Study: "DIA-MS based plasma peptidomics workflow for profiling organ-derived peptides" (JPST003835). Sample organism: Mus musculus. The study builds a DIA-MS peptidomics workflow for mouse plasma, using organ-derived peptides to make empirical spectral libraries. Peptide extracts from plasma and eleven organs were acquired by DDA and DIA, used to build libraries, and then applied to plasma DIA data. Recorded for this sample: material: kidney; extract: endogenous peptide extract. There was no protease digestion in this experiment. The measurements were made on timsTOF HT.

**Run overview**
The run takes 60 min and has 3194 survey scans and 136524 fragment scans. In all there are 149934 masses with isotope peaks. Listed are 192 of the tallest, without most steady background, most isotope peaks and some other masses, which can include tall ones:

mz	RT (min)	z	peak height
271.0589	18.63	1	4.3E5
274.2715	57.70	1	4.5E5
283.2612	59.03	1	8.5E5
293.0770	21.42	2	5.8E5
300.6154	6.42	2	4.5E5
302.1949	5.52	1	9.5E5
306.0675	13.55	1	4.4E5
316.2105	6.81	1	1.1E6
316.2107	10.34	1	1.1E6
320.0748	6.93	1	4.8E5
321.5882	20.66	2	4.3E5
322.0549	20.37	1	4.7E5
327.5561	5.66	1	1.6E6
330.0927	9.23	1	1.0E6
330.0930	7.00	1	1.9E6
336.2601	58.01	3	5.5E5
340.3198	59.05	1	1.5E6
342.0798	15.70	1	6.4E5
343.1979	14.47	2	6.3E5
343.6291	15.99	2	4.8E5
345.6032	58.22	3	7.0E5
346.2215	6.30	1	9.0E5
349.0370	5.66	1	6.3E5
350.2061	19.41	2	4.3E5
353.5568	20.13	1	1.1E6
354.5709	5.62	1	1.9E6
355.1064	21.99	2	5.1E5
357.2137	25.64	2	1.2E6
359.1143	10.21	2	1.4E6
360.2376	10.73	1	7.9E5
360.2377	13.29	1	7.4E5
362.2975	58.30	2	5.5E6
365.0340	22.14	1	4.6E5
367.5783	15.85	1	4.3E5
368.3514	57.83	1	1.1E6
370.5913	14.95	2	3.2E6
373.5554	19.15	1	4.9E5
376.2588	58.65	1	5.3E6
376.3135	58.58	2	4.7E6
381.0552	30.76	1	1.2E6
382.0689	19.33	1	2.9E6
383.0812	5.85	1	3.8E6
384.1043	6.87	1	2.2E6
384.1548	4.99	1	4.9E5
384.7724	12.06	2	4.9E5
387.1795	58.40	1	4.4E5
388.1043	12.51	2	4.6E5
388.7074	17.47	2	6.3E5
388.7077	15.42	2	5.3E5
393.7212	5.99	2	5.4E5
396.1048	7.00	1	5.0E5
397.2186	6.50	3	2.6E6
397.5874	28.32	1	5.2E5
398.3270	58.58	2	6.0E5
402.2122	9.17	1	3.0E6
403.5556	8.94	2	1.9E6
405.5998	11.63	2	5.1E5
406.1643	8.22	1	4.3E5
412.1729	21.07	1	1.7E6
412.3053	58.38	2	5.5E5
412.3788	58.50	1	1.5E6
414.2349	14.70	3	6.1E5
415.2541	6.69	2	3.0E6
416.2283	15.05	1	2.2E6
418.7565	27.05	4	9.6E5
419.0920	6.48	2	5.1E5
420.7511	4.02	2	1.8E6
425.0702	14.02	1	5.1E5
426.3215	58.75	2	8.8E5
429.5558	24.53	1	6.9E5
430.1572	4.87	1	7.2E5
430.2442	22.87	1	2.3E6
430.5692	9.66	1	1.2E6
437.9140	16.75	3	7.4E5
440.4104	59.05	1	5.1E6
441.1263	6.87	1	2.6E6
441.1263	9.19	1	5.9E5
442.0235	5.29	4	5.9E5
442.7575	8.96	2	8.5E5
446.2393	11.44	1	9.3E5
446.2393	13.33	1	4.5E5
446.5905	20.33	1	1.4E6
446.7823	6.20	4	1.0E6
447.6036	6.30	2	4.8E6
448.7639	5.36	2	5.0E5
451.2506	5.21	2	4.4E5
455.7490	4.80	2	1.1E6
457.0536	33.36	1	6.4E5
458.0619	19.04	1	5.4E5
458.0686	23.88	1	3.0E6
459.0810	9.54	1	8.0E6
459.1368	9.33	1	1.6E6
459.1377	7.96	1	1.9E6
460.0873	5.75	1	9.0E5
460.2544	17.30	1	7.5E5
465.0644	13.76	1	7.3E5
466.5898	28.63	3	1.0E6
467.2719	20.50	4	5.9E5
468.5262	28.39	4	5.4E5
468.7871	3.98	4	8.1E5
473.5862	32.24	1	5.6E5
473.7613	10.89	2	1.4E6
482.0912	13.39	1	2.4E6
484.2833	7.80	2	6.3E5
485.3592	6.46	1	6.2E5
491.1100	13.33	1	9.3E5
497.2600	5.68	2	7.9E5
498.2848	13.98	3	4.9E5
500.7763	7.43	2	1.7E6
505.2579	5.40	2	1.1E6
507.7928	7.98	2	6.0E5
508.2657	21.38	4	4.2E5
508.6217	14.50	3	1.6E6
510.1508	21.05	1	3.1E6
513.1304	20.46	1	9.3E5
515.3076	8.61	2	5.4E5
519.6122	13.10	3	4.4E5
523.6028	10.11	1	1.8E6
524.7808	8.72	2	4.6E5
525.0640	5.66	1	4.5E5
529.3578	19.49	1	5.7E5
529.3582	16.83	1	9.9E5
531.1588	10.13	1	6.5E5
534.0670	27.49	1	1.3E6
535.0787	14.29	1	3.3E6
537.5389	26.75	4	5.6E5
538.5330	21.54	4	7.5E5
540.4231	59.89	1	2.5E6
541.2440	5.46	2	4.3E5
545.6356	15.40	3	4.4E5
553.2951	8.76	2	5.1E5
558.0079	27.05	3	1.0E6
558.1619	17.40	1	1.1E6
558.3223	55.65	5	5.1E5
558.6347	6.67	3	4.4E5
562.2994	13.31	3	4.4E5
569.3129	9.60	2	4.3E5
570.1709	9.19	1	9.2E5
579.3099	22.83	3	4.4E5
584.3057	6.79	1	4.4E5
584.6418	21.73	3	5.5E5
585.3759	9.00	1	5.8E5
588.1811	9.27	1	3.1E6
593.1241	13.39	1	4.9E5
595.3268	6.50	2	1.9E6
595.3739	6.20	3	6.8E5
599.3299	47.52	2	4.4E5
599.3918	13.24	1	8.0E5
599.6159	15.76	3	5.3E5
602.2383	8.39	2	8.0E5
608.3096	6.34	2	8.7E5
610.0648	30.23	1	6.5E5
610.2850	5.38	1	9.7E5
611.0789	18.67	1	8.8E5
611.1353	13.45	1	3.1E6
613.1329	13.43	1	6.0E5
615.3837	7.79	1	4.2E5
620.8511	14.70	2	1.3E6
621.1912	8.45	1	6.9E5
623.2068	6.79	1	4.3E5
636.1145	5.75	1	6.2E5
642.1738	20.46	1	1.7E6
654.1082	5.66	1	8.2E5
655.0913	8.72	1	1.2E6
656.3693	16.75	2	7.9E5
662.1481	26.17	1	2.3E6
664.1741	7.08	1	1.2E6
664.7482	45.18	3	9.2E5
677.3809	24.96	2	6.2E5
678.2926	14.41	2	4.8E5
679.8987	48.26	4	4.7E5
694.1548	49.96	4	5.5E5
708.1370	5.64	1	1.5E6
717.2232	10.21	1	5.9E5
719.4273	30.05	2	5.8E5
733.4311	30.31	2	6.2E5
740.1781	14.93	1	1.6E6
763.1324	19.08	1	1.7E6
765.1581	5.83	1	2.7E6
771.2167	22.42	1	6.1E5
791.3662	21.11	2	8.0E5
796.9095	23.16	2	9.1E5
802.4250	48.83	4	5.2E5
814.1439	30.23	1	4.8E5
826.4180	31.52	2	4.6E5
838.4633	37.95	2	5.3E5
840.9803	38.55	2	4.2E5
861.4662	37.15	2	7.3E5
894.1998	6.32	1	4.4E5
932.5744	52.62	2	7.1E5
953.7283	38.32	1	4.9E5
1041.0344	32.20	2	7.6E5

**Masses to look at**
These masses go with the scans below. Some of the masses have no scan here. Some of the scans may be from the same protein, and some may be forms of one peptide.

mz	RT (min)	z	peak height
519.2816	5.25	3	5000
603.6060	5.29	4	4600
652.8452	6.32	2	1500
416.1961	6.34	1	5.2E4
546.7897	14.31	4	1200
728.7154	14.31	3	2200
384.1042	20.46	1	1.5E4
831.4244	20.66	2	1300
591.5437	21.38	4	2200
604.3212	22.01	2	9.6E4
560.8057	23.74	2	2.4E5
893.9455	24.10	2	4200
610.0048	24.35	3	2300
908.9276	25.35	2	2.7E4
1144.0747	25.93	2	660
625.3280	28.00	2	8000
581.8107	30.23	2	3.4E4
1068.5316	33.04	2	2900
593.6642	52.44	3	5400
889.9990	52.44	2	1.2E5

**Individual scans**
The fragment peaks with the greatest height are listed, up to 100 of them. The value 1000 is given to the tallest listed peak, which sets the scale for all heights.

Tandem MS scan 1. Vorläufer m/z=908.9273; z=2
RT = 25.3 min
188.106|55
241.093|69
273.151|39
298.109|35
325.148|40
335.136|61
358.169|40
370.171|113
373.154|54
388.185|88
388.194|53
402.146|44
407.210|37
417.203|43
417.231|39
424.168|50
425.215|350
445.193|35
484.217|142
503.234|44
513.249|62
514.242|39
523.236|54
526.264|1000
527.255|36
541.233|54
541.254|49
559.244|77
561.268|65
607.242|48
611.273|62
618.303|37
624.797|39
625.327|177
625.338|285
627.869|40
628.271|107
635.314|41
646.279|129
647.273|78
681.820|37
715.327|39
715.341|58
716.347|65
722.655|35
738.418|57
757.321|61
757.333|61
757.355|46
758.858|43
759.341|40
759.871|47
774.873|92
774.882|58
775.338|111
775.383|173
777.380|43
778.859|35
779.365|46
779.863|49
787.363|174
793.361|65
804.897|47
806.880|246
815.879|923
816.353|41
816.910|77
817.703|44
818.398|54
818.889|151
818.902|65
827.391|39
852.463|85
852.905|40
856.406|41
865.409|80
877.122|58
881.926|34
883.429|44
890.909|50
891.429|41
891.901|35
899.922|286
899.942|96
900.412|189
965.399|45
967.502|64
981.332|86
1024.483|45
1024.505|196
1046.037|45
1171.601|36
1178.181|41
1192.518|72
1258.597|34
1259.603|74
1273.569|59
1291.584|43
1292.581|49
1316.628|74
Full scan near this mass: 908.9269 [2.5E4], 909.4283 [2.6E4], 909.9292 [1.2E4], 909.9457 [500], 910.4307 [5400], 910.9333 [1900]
Marked peaks:
425.215  y3 +RSY
526.264  y4 +T
625.327  y5 +V
738.418  y6 +L
852.463  y7 +N
967.502  y8 +D
1024.505  y9 +G
1258.597  y11 +SF
715.341  y14++ +GGG
758.858  y15++ +S
787.363  y16++ +G
815.879  y17++ +G
865.409  y18++ +V
388.185  b5
559.244  b8 +GGG
646.279  b9 +S
793.361  b10 +F
965.399  b12 +GD
1192.518  b14 +NL
1291.584  b15 +V
774.873  b17++ +TR
818.398  b18++ +S
407.210  y3-H2O
778.859  y16-NH3++
806.880  y17-H2O++
856.406  y18-H2O++
370.171  b5-H2O
484.217  b7-H2O
541.233  b8-H2O
628.271  b9-H2O
775.338  b10-H2O
1273.569  b15-H2O
899.922  precursor-H2O++
900.412  precursor-NH3++
779.365  y16-NH3++ isotope
779.863  y16-NH3++ 2nd isotope
818.902  b18++ isotope
1292.581  b15 isotope
Candidate: SVGGSGGGSFGDNLVTRSY [99%]
Source protein: Prelamin-A/C (Lmna, P48678)

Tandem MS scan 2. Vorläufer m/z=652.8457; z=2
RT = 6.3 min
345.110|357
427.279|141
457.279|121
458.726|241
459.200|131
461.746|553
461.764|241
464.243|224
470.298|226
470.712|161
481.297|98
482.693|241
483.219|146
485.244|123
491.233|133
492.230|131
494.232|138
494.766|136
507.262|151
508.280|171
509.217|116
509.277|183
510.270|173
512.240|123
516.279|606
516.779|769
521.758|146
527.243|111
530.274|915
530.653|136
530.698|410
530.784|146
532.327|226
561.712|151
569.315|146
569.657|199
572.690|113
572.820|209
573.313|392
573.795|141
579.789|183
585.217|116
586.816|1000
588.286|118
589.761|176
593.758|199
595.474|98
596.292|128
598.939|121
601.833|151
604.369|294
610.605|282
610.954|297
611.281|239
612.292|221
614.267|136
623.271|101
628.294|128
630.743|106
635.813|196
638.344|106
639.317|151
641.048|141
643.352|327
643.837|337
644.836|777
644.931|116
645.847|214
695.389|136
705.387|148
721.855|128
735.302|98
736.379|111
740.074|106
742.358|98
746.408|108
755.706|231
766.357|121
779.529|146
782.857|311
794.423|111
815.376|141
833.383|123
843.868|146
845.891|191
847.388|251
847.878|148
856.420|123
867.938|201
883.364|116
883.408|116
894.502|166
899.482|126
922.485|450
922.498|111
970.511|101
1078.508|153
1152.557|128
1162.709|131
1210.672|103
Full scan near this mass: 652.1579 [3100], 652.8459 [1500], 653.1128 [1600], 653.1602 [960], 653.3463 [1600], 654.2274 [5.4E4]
Marked peaks:
639.317  y5
736.379  y6 +P
569.315  b6
794.423  b8 +PQ
922.485  b9 +Q
461.746  b9++
530.274  b10++ +H
586.816  b11++ +L
494.232  y4-NH3
833.383  y7-NH3
521.758  b10-NH3++
643.837  precursor-H2O++
491.233  internal-PQQH
Candidate: AAGVRNPQQHLN [99%]
Source protein: Polyadenylate-binding protein 1 (Pabpc1, P29341)

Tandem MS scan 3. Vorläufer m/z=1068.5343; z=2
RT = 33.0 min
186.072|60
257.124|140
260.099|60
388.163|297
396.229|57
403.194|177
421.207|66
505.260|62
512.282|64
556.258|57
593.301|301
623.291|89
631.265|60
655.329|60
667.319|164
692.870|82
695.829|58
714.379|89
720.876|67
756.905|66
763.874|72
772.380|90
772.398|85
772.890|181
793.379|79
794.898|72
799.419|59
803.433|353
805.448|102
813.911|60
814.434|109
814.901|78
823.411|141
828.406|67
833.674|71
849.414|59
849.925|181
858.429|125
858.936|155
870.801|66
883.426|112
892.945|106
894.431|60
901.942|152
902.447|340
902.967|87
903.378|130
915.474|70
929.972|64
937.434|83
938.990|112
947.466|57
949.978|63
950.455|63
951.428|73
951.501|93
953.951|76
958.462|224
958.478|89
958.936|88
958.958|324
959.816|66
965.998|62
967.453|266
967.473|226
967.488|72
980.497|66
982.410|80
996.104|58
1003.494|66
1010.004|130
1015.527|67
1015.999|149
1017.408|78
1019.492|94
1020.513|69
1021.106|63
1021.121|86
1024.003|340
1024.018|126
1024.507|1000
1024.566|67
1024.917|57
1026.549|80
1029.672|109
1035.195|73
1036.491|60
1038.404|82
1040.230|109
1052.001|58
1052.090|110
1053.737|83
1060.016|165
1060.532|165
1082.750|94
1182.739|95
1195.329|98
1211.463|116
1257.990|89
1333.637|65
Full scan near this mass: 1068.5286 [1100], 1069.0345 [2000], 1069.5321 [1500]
Marked peaks:
421.207  y4
593.301  y6 +TA
803.433  y8 +PL
1060.532  y10 +QE
938.990  y18++
388.163  b3 +MQQ
556.258  b5 +PA
655.329  b6 +V
1019.492  b9 +HVQ
1333.637  b12 +GQE
667.319  b12++
772.380  b14++ +PL
858.429  b16++ +TA
901.942  b17++ +S
967.473  b18++ +M
1024.003  b19++ +L
403.194  y4-H2O
929.972  y18-H2O++
763.874  b14-NH3++
813.911  b15-H2O++
849.414  b16-H2O++
849.925  b16-NH3++
892.945  b17-H2O++
958.462  b18-H2O++
958.958  b18-NH3++
1060.016  precursor-NH3++
858.936  b16++ isotope
Candidate: MQQPAVHVQGQEPLTASMLA [99%]
Source protein: Polyadenylate-binding protein 1 (Pabpc1, P29341)

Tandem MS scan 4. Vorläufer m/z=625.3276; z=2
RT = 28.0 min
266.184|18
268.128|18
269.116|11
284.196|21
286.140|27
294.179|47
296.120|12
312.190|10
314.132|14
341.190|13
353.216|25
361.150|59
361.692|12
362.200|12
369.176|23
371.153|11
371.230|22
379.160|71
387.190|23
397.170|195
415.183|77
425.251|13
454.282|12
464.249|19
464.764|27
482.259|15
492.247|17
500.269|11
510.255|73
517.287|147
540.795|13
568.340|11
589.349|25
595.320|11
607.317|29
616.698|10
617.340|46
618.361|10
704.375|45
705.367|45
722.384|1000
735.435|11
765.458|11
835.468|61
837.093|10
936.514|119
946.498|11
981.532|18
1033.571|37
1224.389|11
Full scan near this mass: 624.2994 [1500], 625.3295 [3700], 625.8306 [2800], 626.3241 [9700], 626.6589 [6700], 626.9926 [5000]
Marked peaks:
269.116  y2 +YS
722.384  y6
361.692  y6++
835.468  y7 +I
936.514  y8 +T
1033.571  y9 +P
517.287  y9++
314.132  b3 +[+42.0106]-SSP
415.183  b4 +T
981.532  b9
704.375  y6-H2O
705.367  y6-NH3
296.120  b3-H2O
397.170  b4-H2O
510.255  b5-H2O
607.317  b6-H2O
482.259  b9-H2O++
286.140  a3
387.190  a4
294.179  internal-PTI-H2O
312.190  internal-PTI
617.340  internal-PSRLY
Candidate: [+42.0106]-SSPTIPSRLYS [99%]
Source protein: Cytochrome b-c1 complex subunit 9 (Uqcr10, Q8R1I1)

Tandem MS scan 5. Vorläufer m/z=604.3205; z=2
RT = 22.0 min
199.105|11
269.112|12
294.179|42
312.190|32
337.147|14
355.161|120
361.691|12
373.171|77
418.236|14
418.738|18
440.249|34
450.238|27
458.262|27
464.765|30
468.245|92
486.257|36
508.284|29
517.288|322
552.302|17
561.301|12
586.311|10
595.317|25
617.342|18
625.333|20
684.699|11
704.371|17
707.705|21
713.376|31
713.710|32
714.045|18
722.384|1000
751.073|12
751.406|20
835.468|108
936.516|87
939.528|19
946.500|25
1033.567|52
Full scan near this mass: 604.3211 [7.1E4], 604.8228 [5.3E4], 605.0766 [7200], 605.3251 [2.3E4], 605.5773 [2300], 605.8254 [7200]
Against scan 4, the neutral mass is about 42.01 Da lighter. Recurring here: that scan's y2, y6, y6++, y7, y8, y9 and y9++. Shifted by that mass: that scan's b4 to 373.171, b9 to 939.528.
Marked peaks:
269.112  y2 +YS
625.333  y5 +SRL
722.384  y6 +P
361.691  y6++
835.468  y7 +I
418.236  y7++
936.516  y8 +T
1033.567  y9 +P
517.288  y9++
373.171  b4
486.257  b5 +I
939.528  b9
704.371  y6-H2O
508.284  y9-H2O++
355.161  b4-H2O
468.245  b5-H2O
458.262  a5
595.317  precursor-H2O++
312.190  internal-PTI
617.342  internal-PSRLY
Candidate: SSPTIPSRLYS [99%]
Source protein: Cytochrome b-c1 complex subunit 9 (Uqcr10, Q8R1I1)

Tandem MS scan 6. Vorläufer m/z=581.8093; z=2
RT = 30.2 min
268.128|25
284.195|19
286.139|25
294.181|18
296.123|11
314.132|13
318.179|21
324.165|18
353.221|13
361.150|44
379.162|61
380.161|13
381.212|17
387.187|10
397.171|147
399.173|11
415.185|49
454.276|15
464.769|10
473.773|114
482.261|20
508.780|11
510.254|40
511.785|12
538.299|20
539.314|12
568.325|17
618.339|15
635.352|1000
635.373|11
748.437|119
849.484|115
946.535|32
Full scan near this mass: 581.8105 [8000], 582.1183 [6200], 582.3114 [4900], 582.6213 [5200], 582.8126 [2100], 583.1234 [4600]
Against scan 4, this peptide measures about 87.04 Da lighter. Shared peaks include scan 4's b3 and b4. Shifted by that mass, divided by the ion's charge: scan 4's y6 to 635.352 (y5 here), y6++ to 318.179 (y5++ here), y7 to 748.437 (y6 here), y8 to 849.484 (y7 here), y9 to 946.535 (y8 here).
Marked peaks:
538.299  y4
635.352  y5 +P
318.179  y5++
748.437  y6 +I
849.484  y7 +T
946.535  y8 +P
473.773  y8++
314.132  b3 +[+42.0106]-SSP
415.185  b4 +T
464.769  y8-H2O++
508.780  y9-NH3++
296.123  b3-H2O
397.171  b4-H2O
510.254  b5-H2O
482.261  b9-H2O++
286.139  a3
387.187  a4
454.276  internal-IPSR
Candidate: [+42.0106]-SSPTIPSRLY [99%]
Source protein: Cytochrome b-c1 complex subunit 9 (Uqcr10, Q8R1I1)

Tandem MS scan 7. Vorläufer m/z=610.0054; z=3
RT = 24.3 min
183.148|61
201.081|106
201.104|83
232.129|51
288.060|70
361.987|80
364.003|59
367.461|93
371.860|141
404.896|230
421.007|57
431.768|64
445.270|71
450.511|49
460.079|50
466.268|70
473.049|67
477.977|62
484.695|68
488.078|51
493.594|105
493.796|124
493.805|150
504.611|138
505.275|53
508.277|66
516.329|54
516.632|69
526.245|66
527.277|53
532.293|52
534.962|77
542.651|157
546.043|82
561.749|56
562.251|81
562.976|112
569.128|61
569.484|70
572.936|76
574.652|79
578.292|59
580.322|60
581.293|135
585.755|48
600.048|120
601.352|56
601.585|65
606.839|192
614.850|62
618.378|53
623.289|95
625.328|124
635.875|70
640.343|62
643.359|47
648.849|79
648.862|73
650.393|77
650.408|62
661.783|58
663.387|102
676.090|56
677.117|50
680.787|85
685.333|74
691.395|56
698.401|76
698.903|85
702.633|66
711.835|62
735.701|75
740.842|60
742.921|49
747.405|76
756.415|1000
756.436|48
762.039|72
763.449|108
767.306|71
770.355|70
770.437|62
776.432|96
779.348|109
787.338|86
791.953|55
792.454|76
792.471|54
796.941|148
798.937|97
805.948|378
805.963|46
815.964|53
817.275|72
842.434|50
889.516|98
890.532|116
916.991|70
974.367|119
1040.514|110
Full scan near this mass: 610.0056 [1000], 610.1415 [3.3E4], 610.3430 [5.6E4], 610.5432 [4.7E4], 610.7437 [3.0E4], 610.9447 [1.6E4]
Marked peaks:
842.434  y8
776.432  b7
889.516  b8 +L
445.270  b8++
493.796  b9++ +P
606.839  b11++ +PE
663.387  b12++ +L
698.903  b13++ +A
756.415  b14++ +D
805.948  b15++ +V
747.405  b14-H2O++
796.941  b15-H2O++
508.277  internal-PPELA
Candidate: SKHPKTPLPPELADVQA [99%]
Source protein: Zinc finger protein 706 (Znf706, Q9D115)

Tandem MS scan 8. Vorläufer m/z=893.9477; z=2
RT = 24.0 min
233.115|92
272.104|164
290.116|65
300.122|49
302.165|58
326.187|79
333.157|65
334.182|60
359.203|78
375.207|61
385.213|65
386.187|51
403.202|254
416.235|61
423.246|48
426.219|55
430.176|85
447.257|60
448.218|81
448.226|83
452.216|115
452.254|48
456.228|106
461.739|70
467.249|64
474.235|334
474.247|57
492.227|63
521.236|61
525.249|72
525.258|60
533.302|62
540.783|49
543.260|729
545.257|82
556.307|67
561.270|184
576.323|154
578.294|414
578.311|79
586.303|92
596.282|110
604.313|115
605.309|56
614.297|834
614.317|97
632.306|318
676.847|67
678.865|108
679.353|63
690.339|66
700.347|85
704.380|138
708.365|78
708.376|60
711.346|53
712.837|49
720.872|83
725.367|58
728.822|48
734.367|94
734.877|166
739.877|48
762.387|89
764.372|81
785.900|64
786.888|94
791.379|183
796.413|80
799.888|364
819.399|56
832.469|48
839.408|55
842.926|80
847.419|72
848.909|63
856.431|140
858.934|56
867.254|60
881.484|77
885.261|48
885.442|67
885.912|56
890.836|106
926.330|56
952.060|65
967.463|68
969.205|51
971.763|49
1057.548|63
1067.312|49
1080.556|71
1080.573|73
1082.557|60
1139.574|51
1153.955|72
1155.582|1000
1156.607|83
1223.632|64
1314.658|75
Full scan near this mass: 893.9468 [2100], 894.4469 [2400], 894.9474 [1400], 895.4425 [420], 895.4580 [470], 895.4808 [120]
Marked peaks:
448.226  y4
576.323  y5 +K
704.380  y6 +Q
1155.582  y10
578.294  y10++
290.116  b3 +ASM
403.202  b4 +L
474.235  b5 +A
561.270  b6 +S
632.306  b7 +A
734.367  b14++
799.888  b15++ +M
856.431  b16++ +L
605.309  y11-NH3++
272.104  b3-H2O
456.228  b5-H2O
543.260  b6-H2O
614.297  b7-H2O
711.346  b8-H2O
725.367  b14-H2O++
791.379  b15-NH3++
847.419  b16-H2O++
375.207  a4
604.313  a7
885.442  precursor-NH3++
452.216  internal-PPQE
708.365  internal-PPQEQK
Candidate: ASMLASAPPQEQKQMLG [99%]
Source protein: Polyadenylate-binding protein 1 (Pabpc1, P29341)

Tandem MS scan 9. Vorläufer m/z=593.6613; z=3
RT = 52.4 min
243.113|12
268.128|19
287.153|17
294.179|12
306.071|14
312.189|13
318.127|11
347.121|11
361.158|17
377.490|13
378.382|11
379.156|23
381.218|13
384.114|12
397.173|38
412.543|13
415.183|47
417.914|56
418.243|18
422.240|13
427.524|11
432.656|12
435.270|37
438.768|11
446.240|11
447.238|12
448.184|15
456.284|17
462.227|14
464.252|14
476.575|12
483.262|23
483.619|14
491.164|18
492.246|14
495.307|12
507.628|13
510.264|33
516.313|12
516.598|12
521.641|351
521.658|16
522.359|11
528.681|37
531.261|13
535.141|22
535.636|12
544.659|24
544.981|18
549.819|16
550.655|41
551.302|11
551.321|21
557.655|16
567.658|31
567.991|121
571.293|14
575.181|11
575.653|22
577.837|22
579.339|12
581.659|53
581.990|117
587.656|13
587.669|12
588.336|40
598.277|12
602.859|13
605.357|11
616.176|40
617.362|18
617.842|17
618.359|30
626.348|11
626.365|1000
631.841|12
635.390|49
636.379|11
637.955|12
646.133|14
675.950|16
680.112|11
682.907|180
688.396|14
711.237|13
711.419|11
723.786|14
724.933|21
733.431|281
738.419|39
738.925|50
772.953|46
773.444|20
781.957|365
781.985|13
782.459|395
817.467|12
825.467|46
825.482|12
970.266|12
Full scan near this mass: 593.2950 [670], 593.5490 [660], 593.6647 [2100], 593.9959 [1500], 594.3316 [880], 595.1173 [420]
Against scan 4, the neutral mass is about 529.32 Da heavier. Shared peaks include scan 4's b4. Shifted by that mass, divided by the ion's charge: scan 4's y6++ to 626.365 (y10++ here), y9++ to 781.957 (y13++ here).
Marked peaks:
435.270  y3 +LFR
635.390  y5 +SL
577.837  y9++
626.365  y10++ +P
682.907  y11++ +I
733.431  y12++ +T
781.957  y13++ +P
521.641  y13+++
825.467  y14++ +S
550.655  y14+++
415.183  b4
418.243  y3-NH3
618.359  y5-NH3
617.362  y10-H2O++
772.953  y13-H2O++
773.444  y13-NH3++
397.173  b4-H2O
587.656  precursor-H2O+++
312.189  internal-PTI
782.459  y13++ isotope
Candidate: [+42.0106]-SSPTIPSRLYSLLFR [90%]
Source protein: Cytochrome b-c1 complex subunit 9 (Uqcr10, Q8R1I1)

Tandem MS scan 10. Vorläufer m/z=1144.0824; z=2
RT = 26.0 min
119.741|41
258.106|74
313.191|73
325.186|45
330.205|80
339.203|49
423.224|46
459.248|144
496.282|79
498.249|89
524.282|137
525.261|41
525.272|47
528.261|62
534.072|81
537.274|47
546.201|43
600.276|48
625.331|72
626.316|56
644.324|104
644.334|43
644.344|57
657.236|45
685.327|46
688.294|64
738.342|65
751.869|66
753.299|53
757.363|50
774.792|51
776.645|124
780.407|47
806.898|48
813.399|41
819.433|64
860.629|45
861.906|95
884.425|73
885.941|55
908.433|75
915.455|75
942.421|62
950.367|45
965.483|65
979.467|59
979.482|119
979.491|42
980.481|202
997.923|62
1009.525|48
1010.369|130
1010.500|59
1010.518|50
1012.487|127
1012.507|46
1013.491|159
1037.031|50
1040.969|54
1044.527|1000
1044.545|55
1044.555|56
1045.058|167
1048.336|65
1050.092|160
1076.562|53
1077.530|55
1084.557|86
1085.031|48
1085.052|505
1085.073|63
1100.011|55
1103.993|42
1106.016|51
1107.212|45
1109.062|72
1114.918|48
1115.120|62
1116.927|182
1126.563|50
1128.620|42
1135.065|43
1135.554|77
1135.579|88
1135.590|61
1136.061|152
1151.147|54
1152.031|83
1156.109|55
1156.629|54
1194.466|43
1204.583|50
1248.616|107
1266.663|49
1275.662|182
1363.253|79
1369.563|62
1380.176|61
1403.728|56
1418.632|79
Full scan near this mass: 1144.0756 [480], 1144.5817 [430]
Marked peaks:
330.205  y3 +PLT
459.248  y4 +E
644.324  y6 +GQ
1275.662  y12
1403.728  y13 +Q
1044.527  y19++
524.282  b5
625.331  b6 +T
884.425  b8 +MQ
1012.487  b9 +Q
979.482  b18++
1084.557  b20++ +PL
626.316  y6-H2O
1135.065  precursor-H2O++
1135.554  precursor-NH3++
325.186  internal-PQV
1013.491  b9 isotope
1136.061  precursor-NH3++ isotope
Candidate: AQPQVTMQQPAVHVQGQEPLT [90%]
Source protein: Polyadenylate-binding protein 1 (Pabpc1, P29341)

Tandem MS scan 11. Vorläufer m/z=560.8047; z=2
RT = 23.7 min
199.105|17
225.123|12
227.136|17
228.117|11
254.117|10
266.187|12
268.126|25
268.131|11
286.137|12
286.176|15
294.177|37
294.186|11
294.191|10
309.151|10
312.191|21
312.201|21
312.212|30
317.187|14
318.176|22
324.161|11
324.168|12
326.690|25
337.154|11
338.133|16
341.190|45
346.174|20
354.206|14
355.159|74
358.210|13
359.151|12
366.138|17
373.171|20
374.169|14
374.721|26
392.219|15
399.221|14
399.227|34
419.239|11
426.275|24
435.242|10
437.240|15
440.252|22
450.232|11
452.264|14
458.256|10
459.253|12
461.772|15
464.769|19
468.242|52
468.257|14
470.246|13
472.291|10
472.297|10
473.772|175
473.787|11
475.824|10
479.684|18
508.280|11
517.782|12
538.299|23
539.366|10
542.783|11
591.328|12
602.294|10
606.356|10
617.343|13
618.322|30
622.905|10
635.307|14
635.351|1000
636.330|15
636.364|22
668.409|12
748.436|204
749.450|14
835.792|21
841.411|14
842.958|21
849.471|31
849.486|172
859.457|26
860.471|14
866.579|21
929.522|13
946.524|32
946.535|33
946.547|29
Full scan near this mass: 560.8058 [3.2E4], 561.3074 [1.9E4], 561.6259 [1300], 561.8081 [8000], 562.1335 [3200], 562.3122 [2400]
Against scan 6, this peptide measures about 42.01 Da lighter. The peaks in common include that scan's y4, y5, y5++, y6, y7, y8 and y8++. Moved by the same mass: that scan's b4 to 373.171.
Marked peaks:
538.299  y4
635.351  y5 +P
318.176  y5++
748.436  y6 +I
374.721  y6++
849.486  y7 +T
946.535  y8 +P
473.772  y8++
373.171  b4
617.343  y5-H2O
618.322  y5-NH3
464.769  y8-H2O++
508.280  y9-H2O++
254.117  b3-H2O
355.159  b4-H2O
468.242  b5-H2O
268.131  internal-SPT-H2O
286.137  internal-SPT
312.191  internal-PTI
341.190  internal-PSR
399.221  internal-SPTI
Candidate: SSPTIPSRLY [99%]
Source protein: Cytochrome b-c1 complex subunit 9 (Uqcr10, Q8R1I1)

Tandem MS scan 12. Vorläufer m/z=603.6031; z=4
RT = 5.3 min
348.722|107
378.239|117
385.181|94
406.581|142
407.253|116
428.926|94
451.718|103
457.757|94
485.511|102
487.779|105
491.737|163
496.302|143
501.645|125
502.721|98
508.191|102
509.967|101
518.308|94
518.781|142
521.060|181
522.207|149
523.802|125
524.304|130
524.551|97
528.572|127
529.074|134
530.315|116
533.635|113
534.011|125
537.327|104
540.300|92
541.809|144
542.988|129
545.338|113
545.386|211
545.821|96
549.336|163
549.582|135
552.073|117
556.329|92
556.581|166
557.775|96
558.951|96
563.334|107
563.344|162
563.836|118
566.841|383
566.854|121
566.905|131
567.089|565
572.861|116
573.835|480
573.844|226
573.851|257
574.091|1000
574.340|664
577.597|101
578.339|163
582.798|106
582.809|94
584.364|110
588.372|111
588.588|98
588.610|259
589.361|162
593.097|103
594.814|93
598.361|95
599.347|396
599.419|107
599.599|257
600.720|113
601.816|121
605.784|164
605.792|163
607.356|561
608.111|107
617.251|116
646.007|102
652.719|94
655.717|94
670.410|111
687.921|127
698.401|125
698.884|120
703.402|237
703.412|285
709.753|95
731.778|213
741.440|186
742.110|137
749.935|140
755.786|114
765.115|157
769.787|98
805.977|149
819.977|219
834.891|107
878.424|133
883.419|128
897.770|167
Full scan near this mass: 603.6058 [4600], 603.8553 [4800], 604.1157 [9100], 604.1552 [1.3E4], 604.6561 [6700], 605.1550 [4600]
Marked peaks: no assignments
Candidate: no peptide assigned

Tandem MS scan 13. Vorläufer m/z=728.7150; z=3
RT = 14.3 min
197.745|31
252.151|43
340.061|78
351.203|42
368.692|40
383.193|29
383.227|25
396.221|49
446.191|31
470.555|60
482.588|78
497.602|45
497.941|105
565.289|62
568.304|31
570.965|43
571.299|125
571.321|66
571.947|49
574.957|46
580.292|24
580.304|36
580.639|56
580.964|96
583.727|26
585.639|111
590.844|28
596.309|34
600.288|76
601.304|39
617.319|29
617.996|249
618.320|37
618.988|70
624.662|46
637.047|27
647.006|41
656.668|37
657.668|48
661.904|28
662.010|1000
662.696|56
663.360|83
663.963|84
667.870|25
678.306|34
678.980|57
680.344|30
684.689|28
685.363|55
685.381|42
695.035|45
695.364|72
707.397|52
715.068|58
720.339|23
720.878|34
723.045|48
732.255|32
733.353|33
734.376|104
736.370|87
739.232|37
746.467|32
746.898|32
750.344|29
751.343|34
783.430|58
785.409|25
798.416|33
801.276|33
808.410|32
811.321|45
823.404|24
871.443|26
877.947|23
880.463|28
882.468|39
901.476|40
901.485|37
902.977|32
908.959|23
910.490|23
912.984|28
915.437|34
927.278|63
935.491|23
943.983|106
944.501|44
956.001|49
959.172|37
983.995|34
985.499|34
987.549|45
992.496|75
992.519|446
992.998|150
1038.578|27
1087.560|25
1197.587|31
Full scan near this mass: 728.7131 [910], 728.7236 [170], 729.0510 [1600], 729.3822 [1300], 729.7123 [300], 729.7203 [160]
Marked peaks:
736.370  y6
368.692  y6++
617.319  y11++
734.376  y13++ +YA
798.416  y14++ +K
943.983  y16++ +QY
992.519  y17++ +P
662.010  y17+++
695.035  y18+++ +V
880.463  b7
667.870  b12++
901.476  b16++
871.443  y15-NH3++
983.995  y17-NH3++
571.299  b5-H2O
723.045  precursor-NH3+++
695.364  y18+++ isotope
Candidate: TVPQYKYAAGVRNPQQHLN [99%]
Source protein: Polyadenylate-binding protein 1 (Pabpc1, P29341)

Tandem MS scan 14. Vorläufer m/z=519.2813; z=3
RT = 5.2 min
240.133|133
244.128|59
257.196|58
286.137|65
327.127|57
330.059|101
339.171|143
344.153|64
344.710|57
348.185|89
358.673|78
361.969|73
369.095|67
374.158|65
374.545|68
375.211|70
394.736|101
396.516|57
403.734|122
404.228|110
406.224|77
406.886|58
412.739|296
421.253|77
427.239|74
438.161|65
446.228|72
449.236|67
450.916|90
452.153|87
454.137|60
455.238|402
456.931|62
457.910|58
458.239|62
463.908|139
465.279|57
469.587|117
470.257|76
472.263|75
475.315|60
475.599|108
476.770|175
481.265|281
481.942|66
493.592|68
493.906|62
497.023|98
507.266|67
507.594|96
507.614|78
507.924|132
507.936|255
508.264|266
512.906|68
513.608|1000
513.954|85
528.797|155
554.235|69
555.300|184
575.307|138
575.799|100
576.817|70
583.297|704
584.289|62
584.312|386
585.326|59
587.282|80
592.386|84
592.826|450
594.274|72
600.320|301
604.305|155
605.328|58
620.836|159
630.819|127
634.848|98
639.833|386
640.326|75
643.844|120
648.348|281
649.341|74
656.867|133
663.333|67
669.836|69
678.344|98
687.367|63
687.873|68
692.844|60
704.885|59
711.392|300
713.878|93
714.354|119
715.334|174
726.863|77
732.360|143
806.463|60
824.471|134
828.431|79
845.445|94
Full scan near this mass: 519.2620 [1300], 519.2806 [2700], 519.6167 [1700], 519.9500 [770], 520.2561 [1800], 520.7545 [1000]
Marked peaks:
604.305  y5
732.360  y6 +Q
845.445  y7 +I
643.844  y11++
455.238  b4
583.297  b5 +Q
711.392  b6 +K
824.471  b7 +I
412.739  b7++
476.770  b8++ +Q
584.312  b10++ +SQ
648.348  b11++ +Q
244.128  y2-NH3
587.282  y5-NH3
714.354  y6-H2O
715.334  y6-NH3
828.431  y7-NH3
634.848  y11-H2O++
806.463  b7-H2O
403.734  b7-H2O++
404.228  b7-NH3++
575.307  b10-H2O++
575.799  b10-NH3++
639.833  b11-NH3++
427.239  a4
555.300  a5
513.608  precursor-NH3+++
Candidate: [+42.0106]-ARGQQKIQSQQKN [99%]
Source protein: Zinc finger protein 706 (Znf706, Q9D115)

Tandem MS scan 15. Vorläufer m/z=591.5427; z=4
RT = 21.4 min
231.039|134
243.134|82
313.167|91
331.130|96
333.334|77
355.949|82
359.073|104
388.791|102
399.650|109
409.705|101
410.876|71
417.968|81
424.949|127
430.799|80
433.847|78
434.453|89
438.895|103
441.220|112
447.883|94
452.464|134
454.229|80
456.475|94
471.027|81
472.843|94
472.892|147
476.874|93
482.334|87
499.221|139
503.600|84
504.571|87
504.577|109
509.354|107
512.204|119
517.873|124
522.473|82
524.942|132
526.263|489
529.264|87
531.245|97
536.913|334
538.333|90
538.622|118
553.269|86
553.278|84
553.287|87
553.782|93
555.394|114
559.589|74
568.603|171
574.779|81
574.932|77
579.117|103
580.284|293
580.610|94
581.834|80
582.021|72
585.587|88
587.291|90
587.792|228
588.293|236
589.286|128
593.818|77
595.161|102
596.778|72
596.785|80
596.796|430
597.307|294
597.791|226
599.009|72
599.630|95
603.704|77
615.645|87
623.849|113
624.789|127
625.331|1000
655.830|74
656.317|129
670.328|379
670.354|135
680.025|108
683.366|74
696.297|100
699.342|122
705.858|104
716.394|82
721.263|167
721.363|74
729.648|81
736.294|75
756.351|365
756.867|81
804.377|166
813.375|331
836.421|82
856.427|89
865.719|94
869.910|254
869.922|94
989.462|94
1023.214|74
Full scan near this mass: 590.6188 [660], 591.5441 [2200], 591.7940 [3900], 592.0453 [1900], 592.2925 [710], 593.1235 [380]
Marked peaks:
526.263  y4
625.331  y5 +V
313.167  y5++
553.278  b12++
596.796  b13++ +S
670.328  b14++ +F
756.351  b16++ +GD
504.571  b16+++
813.375  b17++ +N
869.922  b18++ +L
580.284  b18+++
587.792  b13-H2O++
804.377  b17-H2O++
587.291  precursor-NH3++++
553.782  b12++ isotope
588.293  b13-H2O++ isotope
Candidate: RSFRSVGGSGGGSFGDNLVTRSY [90%]
Source protein: Prelamin-A/C (Lmna, P48678)

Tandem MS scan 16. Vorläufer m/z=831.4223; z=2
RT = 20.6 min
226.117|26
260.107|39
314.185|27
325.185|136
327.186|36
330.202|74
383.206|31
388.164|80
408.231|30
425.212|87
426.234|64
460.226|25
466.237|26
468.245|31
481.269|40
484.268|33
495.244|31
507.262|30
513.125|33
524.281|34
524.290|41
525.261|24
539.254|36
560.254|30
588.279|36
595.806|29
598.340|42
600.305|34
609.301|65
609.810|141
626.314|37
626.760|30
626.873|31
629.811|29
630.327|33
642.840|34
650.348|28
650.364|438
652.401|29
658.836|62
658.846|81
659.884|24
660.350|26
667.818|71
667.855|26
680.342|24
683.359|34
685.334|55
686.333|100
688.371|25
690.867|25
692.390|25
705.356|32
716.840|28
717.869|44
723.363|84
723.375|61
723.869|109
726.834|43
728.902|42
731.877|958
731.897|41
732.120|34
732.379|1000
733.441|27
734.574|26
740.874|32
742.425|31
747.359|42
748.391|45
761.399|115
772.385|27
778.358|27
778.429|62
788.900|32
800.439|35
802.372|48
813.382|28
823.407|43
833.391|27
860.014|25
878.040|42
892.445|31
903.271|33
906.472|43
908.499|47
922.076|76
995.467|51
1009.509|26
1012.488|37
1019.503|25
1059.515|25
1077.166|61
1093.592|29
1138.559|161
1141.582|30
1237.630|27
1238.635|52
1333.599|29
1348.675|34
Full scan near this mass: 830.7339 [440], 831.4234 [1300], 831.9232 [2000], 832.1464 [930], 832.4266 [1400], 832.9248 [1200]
Against scan 10, the neutral mass is about 625.32 Da lighter. The peaks in common include scan 10's b5 and b9. Shifted by that mass, divided by the ion's charge: scan 10's y19++ to 731.877 (y13++ here).
Marked peaks:
383.206  y3 +HVQ
650.364  y6 +PAV
778.429  y7 +Q
906.472  y8 +Q
1138.559  y10 +TM
1237.630  y11 +V
683.359  y12++ +Q
731.877  y13++ +P
425.212  b4
524.281  b5 +V
1012.488  b9
761.399  y7-NH3
1348.675  y12-NH3
723.363  y13-NH3++
507.262  b5-NH3
995.467  b9-NH3
325.185  internal-PQV
388.164  internal-MQQ
426.234  internal-PQVT
460.226  internal-QVTM
685.334  internal-PQVTMQ
723.869  y13-NH3++ isotope
732.379  y13++ isotope
Candidate: AQPQVTMQQPAVHVQ [99%]
Source protein: Polyadenylate-binding protein 1 (Pabpc1, P29341)

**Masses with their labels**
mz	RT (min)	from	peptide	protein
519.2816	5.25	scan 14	[+42.0106]-ARGQQKIQSQQKN	Znf706
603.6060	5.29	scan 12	no label	-
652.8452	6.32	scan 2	AAGVRNPQQHLN	Pabpc1
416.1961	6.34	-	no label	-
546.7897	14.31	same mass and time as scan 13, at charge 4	TVPQYKYAAGVRNPQQHLN	Pabpc1
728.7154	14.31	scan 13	TVPQYKYAAGVRNPQQHLN	Pabpc1
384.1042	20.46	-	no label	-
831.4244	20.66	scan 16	AQPQVTMQQPAVHVQ	Pabpc1
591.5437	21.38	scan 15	RSFRSVGGSGGGSFGDNLVTRSY	Lmna
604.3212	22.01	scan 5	SSPTIPSRLYS	Uqcr10
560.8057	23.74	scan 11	SSPTIPSRLY	Uqcr10
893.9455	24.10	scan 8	ASMLASAPPQEQKQMLG	Pabpc1
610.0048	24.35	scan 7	SKHPKTPLPPELADVQA	Znf706
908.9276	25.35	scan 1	SVGGSGGGSFGDNLVTRSY	Lmna
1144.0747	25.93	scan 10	AQPQVTMQQPAVHVQGQEPLT	Pabpc1
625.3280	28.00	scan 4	[+42.0106]-SSPTIPSRLYS	Uqcr10
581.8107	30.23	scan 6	[+42.0106]-SSPTIPSRLY	Uqcr10
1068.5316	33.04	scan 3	MQQPAVHVQGQEPLTASMLA	Pabpc1
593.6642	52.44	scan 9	[+42.0106]-SSPTIPSRLYSLLFR	Uqcr10
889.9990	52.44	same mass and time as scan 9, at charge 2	[+42.0106]-SSPTIPSRLYSLLFR	Uqcr10

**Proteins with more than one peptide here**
- Scans 1 and 15: 2 peptides of Prelamin-A/C (Lmna, P48678). These scans cover residues 625-647 of its 665 residues.
- Scans 2, 3, 8, 10, 13 and 16: 6 peptides of Polyadenylate-binding protein 1 (Pabpc1, P29341). These scans cover residues 507-563 of its 636 residues.
- Scans 4, 5, 6, 9 and 11: 3 peptides of Cytochrome b-c1 complex subunit 9 (Uqcr10, Q8R1I1). These scans cover residues 2-16 of its 64 residues.
- Scans 7 and 14: 2 peptides of Zinc finger protein 706 (Znf706, Q9D115). These scans cover residues 2-14 and 60-76 of its 76 residues.